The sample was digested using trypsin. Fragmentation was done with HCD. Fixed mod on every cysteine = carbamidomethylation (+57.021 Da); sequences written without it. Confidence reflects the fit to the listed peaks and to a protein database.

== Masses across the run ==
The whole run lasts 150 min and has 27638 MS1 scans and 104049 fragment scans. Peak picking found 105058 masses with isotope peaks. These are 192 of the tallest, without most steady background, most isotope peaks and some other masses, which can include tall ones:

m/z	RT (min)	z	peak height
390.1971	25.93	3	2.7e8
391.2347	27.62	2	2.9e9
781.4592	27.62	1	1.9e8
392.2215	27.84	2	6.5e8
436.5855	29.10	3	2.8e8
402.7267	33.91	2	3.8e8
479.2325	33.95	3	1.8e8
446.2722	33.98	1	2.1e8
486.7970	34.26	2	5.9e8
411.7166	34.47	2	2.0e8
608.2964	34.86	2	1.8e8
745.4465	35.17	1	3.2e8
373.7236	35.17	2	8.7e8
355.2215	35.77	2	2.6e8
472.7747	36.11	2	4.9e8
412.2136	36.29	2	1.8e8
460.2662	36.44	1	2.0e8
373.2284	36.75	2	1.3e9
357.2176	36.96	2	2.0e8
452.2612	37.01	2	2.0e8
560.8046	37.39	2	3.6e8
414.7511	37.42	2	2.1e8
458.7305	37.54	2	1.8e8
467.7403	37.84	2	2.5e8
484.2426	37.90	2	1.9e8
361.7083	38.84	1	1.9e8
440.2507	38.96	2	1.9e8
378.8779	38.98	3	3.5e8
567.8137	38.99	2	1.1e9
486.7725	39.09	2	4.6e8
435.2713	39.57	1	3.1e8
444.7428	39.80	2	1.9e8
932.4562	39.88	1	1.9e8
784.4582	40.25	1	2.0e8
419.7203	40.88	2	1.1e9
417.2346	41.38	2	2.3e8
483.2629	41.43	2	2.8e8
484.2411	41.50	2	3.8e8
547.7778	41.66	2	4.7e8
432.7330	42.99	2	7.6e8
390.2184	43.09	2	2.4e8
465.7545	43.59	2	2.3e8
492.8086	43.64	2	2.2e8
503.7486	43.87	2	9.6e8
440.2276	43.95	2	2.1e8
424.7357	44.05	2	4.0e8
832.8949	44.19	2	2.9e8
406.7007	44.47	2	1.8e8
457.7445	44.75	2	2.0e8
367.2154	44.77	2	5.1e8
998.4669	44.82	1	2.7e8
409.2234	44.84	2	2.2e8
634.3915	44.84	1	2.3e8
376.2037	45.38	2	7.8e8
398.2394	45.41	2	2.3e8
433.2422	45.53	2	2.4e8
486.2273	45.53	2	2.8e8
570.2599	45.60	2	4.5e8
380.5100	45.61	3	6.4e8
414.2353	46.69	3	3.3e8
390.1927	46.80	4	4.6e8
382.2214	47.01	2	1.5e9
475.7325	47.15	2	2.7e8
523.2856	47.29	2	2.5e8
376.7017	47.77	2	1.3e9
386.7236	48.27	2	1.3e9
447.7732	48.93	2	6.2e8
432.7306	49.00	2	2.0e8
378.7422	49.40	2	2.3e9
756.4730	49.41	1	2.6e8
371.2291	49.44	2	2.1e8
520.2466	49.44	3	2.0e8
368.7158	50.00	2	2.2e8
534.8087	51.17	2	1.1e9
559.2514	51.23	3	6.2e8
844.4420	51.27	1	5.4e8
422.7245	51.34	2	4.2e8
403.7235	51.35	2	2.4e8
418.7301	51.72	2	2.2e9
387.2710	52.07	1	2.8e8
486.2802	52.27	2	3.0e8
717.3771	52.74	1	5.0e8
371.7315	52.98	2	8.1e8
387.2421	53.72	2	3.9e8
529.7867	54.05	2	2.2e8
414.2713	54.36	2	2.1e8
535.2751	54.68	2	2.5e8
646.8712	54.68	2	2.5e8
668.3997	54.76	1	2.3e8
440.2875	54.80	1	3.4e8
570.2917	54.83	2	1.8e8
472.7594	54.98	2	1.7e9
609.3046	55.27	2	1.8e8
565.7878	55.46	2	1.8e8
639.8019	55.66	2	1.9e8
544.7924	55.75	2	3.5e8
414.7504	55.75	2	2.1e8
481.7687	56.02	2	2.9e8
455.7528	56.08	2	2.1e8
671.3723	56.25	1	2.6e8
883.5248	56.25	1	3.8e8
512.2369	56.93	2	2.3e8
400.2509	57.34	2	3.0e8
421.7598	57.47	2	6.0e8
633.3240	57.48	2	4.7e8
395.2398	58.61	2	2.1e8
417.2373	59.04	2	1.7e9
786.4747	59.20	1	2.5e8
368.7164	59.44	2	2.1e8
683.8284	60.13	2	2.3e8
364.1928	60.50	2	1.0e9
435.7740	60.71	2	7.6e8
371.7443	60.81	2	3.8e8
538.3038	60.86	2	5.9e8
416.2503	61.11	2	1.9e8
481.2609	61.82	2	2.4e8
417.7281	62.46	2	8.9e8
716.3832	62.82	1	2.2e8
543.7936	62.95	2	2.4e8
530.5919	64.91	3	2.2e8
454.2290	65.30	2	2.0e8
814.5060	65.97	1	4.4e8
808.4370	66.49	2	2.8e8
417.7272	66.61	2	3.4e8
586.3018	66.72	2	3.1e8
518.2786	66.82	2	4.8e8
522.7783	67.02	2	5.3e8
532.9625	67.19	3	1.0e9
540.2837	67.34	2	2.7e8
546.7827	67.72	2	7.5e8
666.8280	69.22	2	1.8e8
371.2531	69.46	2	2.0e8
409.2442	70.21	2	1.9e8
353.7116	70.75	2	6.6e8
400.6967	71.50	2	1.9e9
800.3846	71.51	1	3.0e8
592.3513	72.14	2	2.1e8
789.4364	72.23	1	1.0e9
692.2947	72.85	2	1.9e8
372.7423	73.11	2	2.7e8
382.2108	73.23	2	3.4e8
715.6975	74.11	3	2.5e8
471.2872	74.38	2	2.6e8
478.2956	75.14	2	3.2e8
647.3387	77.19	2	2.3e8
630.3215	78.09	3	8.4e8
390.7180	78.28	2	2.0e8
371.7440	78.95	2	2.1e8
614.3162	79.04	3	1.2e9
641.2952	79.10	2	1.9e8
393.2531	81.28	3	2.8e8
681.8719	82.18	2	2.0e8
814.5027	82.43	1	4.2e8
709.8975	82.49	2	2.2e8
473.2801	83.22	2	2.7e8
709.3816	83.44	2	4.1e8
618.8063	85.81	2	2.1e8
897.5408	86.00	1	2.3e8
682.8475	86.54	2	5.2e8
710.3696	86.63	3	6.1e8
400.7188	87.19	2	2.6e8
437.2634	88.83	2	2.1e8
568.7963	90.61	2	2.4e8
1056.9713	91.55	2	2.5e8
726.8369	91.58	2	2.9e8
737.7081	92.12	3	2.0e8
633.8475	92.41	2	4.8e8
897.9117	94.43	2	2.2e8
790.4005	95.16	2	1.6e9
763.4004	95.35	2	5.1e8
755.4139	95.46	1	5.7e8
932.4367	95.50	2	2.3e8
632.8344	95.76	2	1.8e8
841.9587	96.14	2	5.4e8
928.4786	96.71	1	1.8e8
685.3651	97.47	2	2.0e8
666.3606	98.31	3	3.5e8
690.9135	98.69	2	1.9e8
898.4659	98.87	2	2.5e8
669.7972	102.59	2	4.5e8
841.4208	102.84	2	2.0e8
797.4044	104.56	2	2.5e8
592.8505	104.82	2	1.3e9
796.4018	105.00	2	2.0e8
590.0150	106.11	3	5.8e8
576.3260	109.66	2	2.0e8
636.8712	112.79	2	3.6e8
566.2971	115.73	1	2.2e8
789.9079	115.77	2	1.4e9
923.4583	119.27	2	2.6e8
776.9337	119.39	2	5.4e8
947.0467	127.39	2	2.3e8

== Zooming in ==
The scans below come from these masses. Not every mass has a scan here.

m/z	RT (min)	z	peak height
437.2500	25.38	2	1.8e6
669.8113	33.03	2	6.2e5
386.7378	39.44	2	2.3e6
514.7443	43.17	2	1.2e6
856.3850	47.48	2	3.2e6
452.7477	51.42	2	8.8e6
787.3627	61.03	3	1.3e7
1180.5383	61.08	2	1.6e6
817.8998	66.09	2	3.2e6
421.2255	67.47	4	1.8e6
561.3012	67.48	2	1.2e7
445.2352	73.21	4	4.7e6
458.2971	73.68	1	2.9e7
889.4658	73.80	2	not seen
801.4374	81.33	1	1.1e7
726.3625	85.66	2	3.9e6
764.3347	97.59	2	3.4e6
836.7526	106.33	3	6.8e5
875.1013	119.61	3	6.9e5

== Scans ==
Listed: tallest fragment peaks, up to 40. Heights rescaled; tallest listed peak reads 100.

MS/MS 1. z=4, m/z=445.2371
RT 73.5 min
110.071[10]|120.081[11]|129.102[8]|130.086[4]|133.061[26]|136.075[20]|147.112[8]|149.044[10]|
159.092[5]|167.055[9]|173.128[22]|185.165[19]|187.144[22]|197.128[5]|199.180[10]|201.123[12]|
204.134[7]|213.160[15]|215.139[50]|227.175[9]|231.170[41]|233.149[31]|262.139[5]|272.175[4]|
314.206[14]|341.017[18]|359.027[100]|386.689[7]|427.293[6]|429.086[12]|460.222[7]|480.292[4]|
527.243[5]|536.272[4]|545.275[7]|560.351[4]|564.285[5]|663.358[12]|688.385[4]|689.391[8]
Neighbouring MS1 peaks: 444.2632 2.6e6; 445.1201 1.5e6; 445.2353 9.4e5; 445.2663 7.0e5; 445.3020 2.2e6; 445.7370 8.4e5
First choice: HTELPGHFIGLNTVDK
Assignment confidence: 90%
Fragment matches: [(110.071, "immonium H"), (120.081, "immonium F"), (129.102, "y1-H2O"), (130.086, "y1-NH3"), (147.112, "y1"), (262.139, "y2"), (386.689, "b7(2+)"), (460.222, "b8(2+)"), (536.272, "b10-H2O(2+)"), (545.275, "b10(2+)")]

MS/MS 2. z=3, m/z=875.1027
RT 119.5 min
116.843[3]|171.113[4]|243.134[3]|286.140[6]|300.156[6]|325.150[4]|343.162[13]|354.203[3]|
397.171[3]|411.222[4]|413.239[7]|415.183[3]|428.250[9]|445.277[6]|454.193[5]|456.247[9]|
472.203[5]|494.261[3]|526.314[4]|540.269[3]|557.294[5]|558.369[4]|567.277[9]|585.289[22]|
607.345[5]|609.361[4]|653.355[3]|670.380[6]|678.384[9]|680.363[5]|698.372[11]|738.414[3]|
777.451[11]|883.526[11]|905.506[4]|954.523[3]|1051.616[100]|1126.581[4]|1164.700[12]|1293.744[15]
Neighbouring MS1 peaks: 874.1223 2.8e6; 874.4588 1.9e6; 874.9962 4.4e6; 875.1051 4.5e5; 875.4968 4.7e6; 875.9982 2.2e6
First choice: LLNEFPQDSENPLTASEYVTSIR
Assignment confidence: 60%
Fragment matches: [(738.414, "y6"), (1126.581, "y10")]

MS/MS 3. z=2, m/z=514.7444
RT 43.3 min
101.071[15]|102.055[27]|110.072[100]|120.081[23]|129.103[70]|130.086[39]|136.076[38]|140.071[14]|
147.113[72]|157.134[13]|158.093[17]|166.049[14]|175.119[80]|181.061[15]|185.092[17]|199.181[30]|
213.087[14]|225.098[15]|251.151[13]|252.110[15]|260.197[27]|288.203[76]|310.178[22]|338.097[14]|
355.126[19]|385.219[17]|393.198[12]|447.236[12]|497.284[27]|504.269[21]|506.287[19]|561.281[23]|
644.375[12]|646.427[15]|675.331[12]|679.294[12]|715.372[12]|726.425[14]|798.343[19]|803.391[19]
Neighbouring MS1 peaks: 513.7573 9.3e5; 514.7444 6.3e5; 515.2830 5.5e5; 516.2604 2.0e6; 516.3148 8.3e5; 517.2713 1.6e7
First choice: [Gln->pyro-Glu]-QNELNHYK
Assignment confidence: 95%
Fragment matches: [(101.071, "immonium Q"), (102.055, "immonium E"), (110.072, "immonium H"), (129.103, "y1-H2O"), (130.086, "y1-NH3"), (136.076, "immonium Y"), (147.113, "y1"), (310.178, "y2"), (338.097, "b3-NH3"), (355.126, "b3"), (393.198, "y6-H2O(2+)"), (447.236, "y3"), (561.281, "y4")]

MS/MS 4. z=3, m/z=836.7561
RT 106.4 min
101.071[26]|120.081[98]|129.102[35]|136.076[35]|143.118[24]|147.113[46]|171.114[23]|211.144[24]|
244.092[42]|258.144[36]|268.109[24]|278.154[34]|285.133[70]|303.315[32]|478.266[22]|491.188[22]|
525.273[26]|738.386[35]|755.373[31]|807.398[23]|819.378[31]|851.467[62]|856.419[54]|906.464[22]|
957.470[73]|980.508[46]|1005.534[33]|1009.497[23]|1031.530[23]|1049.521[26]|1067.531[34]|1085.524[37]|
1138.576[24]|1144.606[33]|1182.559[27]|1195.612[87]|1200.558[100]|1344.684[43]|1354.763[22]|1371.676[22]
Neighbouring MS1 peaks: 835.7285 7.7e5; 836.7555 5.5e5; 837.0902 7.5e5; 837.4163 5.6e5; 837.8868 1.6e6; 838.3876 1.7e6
First choice: FHPSVLGLESAGIDQTTYNSIMK
Assignment confidence: 99%
Fragment matches: [(101.071, "immonium Q"), (120.081, "immonium F"), (129.102, "y1-H2O"), (136.076, "immonium Y"), (143.118, "int LG-CO"), (147.113, "y1"), (171.114, "int LG"), (244.092, "int DQ"), (278.154, "y2"), (285.133, "b2"), (478.266, "y4"), (525.273, "b10-H2O(2+)"), (738.386, "b7"), (755.373, "y6"), (851.467, "b8"), (856.419, "y7"), (957.470, "y8"), (980.508, "b9"), (1049.521, "b10-H2O"), (1067.531, "b10"), (1085.524, "y9"), (1138.576, "b11"), (1182.559, "y10-H2O"), (1195.612, "b12"), (1200.558, "y10")]

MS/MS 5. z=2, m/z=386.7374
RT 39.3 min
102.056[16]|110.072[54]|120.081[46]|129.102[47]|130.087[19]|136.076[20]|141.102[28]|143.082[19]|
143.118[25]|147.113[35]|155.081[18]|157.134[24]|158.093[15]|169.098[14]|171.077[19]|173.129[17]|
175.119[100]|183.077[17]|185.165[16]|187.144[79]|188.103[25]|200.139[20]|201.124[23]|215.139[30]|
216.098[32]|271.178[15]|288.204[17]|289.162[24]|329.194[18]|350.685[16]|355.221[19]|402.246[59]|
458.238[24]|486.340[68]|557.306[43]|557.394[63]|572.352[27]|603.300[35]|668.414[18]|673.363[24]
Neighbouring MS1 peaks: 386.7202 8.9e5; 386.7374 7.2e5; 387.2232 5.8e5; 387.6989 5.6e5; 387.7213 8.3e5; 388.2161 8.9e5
First choice: TVGLINR
Assignment confidence: 90%
Fragment matches: [(158.093, "y1-NH3"), (173.129, "a2"), (175.119, "y1"), (201.124, "b2"), (289.162, "y2"), (402.246, "y3"), (572.352, "y5")]

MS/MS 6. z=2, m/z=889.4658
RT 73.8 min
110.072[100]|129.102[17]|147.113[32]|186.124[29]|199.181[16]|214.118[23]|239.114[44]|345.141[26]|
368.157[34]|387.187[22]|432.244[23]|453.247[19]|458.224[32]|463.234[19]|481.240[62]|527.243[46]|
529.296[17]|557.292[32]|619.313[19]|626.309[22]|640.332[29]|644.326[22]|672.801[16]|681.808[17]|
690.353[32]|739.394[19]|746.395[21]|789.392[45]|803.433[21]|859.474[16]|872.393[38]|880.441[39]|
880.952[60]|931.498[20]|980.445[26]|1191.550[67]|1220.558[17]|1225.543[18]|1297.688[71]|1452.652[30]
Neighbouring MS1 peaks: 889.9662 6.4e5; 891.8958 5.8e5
First choice: HTELPGHFIGLNTVDK
Assignment confidence: 90%
Fragment matches: [(110.072, "immonium H"), (129.102, "y1-H2O"), (147.113, "y1"), (239.114, "b2"), (368.157, "b3"), (453.247, "a4"), (463.234, "b4-H2O"), (481.240, "b4"), (880.952, "prec-NH3(2+)"), (1297.688, "y12")]

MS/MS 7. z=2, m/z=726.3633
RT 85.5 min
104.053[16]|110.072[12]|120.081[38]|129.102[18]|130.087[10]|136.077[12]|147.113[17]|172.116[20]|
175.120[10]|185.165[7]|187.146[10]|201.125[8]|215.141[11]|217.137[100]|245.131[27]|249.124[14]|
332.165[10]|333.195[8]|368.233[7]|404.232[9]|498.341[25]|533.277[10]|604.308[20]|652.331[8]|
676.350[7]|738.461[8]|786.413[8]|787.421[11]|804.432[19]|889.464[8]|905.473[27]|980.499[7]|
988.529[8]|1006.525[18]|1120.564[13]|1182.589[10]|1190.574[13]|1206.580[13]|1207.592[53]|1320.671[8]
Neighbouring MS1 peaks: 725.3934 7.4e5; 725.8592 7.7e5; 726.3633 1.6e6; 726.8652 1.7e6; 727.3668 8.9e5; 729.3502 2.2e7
First choice: MLSNTTSIAEAWK
Assignment confidence: 99%
Fragment matches: [(104.053, "immonium M"), (129.102, "y1-H2O"), (130.087, "y1-NH3"), (147.113, "y1"), (201.125, "int LS"), (217.137, "a2"), (245.131, "b2"), (332.165, "b3"), (333.195, "y2"), (404.232, "y3"), (533.277, "y4"), (604.308, "y5"), (652.331, "y12-NH3(2+)"), (786.413, "y7-H2O"), (804.432, "y7"), (905.473, "y8"), (988.529, "y9-H2O"), (1006.525, "y9"), (1120.564, "y10"), (1190.574, "y11-NH3"), (1207.592, "y11"), (1320.671, "y12")]

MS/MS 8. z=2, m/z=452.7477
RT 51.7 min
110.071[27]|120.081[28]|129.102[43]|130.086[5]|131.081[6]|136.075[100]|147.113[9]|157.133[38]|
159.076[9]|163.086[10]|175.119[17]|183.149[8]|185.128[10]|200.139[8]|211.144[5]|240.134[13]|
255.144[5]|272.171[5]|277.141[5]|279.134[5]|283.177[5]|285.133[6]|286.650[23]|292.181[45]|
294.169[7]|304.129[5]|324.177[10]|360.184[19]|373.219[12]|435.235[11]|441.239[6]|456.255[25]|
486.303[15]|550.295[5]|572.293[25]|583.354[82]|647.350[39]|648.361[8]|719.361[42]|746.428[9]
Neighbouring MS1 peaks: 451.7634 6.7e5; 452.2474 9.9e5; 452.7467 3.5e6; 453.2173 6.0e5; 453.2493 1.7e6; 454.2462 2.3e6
First choice: ASYPLTPR
Assignment confidence: 95%
Fragment matches: [(131.081, "a2"), (136.075, "immonium Y"), (159.076, "b2"), (175.119, "y1"), (183.149, "int PL-CO"), (211.144, "int PL"), (255.144, "y2-NH3"), (272.171, "y2"), (283.177, "y5-H2O(2+)"), (292.181, "y5(2+)"), (304.129, "b3-H2O"), (373.219, "y3"), (486.303, "y4"), (583.354, "y5")]

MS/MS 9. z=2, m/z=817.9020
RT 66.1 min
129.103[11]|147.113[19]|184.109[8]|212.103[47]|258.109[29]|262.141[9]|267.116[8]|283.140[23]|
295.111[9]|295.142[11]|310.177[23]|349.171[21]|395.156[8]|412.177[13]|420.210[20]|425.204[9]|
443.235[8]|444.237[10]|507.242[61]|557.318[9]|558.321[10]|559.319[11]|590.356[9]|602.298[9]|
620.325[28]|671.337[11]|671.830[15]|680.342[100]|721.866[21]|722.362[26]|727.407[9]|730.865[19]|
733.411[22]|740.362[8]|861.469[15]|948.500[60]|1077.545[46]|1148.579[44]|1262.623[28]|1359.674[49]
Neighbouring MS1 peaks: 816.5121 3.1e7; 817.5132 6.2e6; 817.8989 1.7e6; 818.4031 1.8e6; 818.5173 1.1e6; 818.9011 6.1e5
First choice: SSTPNAESQLLSASDK
Assignment confidence: 99%
Fragment matches: [(129.103, "y1-H2O"), (147.113, "y1"), (184.109, "int PN-CO"), (212.103, "int PN"), (258.109, "b3-H2O"), (262.141, "y2"), (283.140, "int PNA"), (349.171, "y3"), (420.210, "y4"), (507.242, "y5"), (620.325, "y6"), (671.337, "y13-H2O(2+)"), (671.830, "y13-NH3(2+)"), (680.342, "y13(2+)"), (721.866, "y14-H2O(2+)"), (722.362, "y14-H2O(2+) iso1"), (730.865, "y14(2+)"), (733.411, "y7"), (861.469, "y8"), (948.500, "y9"), (1077.545, "y10"), (1148.579, "y11"), (1262.623, "y12"), (1359.674, "y13")]

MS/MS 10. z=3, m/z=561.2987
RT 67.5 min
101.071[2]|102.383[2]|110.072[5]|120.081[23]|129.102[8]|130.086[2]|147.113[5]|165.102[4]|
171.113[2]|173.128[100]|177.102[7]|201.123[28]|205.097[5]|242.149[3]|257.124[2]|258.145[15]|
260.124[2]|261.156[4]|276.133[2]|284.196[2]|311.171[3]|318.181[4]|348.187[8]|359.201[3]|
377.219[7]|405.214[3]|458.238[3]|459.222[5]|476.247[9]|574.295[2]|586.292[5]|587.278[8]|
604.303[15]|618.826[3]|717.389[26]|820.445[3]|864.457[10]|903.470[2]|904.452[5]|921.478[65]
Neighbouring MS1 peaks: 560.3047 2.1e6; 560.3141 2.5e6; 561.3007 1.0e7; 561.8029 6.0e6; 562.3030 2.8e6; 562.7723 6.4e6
First choice: FQAVHEFQNLHALK
Assignment confidence: 55%
Not ruled out: FQAVHEFQNLHAIK 5%
I/L variants: identical fragment masses.
Fragment matches (first sequence): [(101.071, "immonium Q"), (110.072, "immonium H"), (120.081, "immonium F"), (129.102, "y1-H2O"), (130.086, "y1-NH3"), (147.113, "y1"), (276.133, "b2"), (618.826, "y10(2+)")]
Probable second peptide in the scan: SLGFLQQSNK (2+), giving b2 201.123, b3 258.145, y2 261.156, y3 348.187, b4 405.214, y4 476.247, y5 604.303, y6 717.389, y7 864.457, y8 921.478

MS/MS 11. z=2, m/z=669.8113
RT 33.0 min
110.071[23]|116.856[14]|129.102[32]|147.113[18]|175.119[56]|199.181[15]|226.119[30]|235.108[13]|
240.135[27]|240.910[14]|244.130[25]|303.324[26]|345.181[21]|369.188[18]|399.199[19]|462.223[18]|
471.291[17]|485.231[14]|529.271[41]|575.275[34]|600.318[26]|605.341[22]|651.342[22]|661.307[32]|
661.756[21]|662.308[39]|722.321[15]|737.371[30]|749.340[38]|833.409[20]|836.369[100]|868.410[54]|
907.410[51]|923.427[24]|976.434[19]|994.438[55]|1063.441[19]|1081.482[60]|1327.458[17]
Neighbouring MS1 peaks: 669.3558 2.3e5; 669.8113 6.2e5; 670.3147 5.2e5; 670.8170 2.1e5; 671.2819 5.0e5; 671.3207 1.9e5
First choice: GSLSSASSSPSTDR
Assignment confidence: 99%
Fragment matches: [(175.119, "y1"), (240.135, "b3-H2O"), (345.181, "b4"), (485.231, "b6-H2O"), (575.275, "y5"), (662.308, "y6"), (749.340, "y7"), (836.369, "y8"), (907.410, "y9"), (976.434, "y10-H2O"), (994.438, "y10"), (1081.482, "y11")]

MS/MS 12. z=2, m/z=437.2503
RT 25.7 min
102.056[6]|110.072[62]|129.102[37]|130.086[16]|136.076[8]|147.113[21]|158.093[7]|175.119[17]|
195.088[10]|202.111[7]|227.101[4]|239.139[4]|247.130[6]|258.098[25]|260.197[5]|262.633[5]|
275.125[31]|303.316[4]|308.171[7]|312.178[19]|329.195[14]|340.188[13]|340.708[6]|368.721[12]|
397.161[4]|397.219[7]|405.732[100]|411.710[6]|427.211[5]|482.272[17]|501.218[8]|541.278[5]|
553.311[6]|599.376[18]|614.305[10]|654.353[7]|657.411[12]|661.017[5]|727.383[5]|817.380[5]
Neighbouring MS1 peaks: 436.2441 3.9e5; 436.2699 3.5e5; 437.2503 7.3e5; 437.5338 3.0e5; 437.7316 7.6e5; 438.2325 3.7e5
First choice: HHPELLK
Assignment confidence: 99%
Fragment matches: [(102.056, "immonium E"), (110.072, "immonium H"), (129.102, "y1-H2O"), (130.086, "y1-NH3"), (147.113, "y1"), (247.130, "a2"), (260.197, "y2"), (275.125, "b2"), (340.188, "int PEL"), (368.721, "y6(2+)"), (501.218, "b4"), (599.376, "y5"), (614.305, "b5"), (727.383, "b6")]

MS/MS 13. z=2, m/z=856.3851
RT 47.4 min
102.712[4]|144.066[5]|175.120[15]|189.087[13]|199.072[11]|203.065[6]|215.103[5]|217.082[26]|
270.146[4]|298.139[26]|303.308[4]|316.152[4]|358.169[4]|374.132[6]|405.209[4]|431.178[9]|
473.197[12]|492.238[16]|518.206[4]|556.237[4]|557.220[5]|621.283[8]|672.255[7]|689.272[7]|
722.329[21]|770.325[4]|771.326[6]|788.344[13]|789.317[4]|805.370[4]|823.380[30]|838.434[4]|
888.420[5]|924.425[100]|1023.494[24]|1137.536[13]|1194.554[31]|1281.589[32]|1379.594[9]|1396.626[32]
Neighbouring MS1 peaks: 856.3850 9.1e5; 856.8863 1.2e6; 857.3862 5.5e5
First choice: DTVDSGNVTTTESTER
Assignment confidence: 99%
Fragment matches: [(175.120, "y1"), (189.087, "a2"), (199.072, "b2-H2O"), (203.065, "int DS"), (215.103, "int VD"), (217.082, "b2"), (298.139, "b3-H2O"), (316.152, "b3"), (358.169, "int SGNV"), (374.132, "int DSGN"), (405.209, "y3"), (431.178, "b4"), (492.238, "y4"), (518.206, "b5"), (557.220, "b6-H2O"), (621.283, "y5"), (672.255, "b7-NH3"), (689.272, "b7"), (722.329, "y6"), (770.325, "b8-H2O"), (771.326, "b8-NH3"), (788.344, "b8"), (805.370, "y7-H2O"), (823.380, "y7"), (924.425, "y8"), (1023.494, "y9"), (1137.536, "y10"), (1194.554, "y11"), (1281.589, "y12"), (1379.594, "y13-NH3"), (1396.626, "y13")]

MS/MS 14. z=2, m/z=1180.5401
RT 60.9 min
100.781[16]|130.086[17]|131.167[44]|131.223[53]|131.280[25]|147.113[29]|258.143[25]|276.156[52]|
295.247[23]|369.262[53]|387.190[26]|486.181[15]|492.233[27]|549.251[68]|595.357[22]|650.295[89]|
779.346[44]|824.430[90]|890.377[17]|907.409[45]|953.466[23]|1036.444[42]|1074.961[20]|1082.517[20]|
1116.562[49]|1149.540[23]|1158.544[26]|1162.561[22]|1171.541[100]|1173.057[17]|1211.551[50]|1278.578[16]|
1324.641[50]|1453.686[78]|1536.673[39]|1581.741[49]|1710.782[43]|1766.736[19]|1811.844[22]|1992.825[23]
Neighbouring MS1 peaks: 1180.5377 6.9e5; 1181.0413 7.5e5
First choice: VIRPENDEEEIEQETGSEEK
Assignment confidence: 99%
Fragment matches: [(130.086, "y1-NH3"), (147.113, "y1"), (258.143, "y2-H2O"), (276.156, "y2"), (369.262, "b3"), (387.190, "y3-H2O"), (492.233, "y4"), (549.251, "y5"), (595.357, "b5"), (650.295, "y6"), (779.346, "y7"), (824.430, "b7"), (890.377, "y8-NH3"), (907.409, "y8"), (953.466, "b8"), (1036.444, "y9"), (1082.517, "b9"), (1149.540, "y10"), (1171.541, "prec-H2O(2+)"), (1211.551, "b10"), (1278.578, "y11"), (1324.641, "b11"), (1453.686, "b12"), (1536.673, "y13"), (1581.741, "b13"), (1710.782, "b14"), (1811.844, "b15")]

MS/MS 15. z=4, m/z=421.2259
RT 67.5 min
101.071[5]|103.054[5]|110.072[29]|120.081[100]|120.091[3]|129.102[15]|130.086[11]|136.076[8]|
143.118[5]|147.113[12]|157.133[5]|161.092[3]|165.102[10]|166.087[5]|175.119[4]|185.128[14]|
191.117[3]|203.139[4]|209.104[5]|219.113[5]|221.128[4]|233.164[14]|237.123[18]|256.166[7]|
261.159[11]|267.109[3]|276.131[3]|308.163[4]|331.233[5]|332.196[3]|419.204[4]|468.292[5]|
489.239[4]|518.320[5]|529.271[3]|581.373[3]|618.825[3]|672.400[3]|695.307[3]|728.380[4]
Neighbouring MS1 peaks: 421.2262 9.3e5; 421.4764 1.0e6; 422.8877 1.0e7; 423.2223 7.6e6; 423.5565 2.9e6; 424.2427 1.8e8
First choice: FQAVHEFQNLHALK
Assignment confidence: 80%
Not ruled out: FQAVHEFQNLHAIK 10%
I/L variants: identical fragment masses.
Fragment matches (first sequence): [(101.071, "immonium Q"), (110.072, "immonium H"), (120.081, "immonium F"), (129.102, "y1-H2O"), (130.086, "y1-NH3"), (147.113, "y1"), (157.133, "int AL-CO"), (185.128, "int AL"), (209.104, "int HA"), (267.109, "int HE"), (276.131, "b2"), (331.233, "y3"), (468.292, "y4"), (581.373, "y5"), (618.825, "y10(2+)"), (695.307, "b6-NH3")]

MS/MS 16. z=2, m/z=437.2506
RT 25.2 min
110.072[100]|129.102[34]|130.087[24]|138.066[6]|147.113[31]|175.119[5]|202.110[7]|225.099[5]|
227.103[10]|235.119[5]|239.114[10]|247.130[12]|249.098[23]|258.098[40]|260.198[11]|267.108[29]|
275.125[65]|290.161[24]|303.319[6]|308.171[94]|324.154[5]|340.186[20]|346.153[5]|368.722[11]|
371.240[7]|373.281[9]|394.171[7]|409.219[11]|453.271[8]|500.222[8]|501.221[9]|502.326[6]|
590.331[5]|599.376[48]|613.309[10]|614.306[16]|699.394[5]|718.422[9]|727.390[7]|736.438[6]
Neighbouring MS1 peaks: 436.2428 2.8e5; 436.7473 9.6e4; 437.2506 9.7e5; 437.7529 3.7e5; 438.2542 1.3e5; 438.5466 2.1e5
The same precursor as scan 12. Recurring here: that scan's b2, b4, b5, b6, y1, y2, y5 and y6(2+).
First choice: HHPELLK
Assignment confidence: 99%
Fragment matches: [(110.072, "immonium H"), (129.102, "y1-H2O"), (130.087, "y1-NH3"), (147.113, "y1"), (227.103, "int PE"), (235.119, "int HP"), (247.130, "a2"), (260.198, "y2"), (275.125, "b2"), (340.186, "int PEL"), (368.722, "y6(2+)"), (373.281, "y3"), (453.271, "int PELL"), (501.221, "b4"), (502.326, "y4"), (599.376, "y5"), (614.306, "b5"), (699.394, "a6"), (718.422, "y6-H2O"), (727.390, "b6"), (736.438, "y6")]

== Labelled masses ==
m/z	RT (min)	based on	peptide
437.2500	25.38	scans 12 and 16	HHPELLK
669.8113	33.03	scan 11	GSLSSASSSPSTDR
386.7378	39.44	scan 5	TVGLINR
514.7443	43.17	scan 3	[Gln->pyro-Glu]-QNELNHYK
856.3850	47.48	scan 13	DTVDSGNVTTTESTER
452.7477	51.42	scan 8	ASYPLTPR
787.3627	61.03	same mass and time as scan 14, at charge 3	VIRPENDEEEIEQETGSEEK
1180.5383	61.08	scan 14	VIRPENDEEEIEQETGSEEK
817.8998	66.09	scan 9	SSTPNAESQLLSASDK
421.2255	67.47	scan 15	FQAVHEFQNLHALK (I or L uncertain)
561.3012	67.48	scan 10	FQAVHEFQNLHALK (uncertain)
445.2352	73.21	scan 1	HTELPGHFIGLNTVDK
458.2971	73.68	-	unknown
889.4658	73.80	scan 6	HTELPGHFIGLNTVDK
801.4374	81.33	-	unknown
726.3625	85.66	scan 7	MLSNTTSIAEAWK
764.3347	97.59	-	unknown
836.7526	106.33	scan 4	FHPSVLGLESAGIDQTTYNSIMK
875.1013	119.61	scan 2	LLNEFPQDSENPLTASEYVTSIR (uncertain)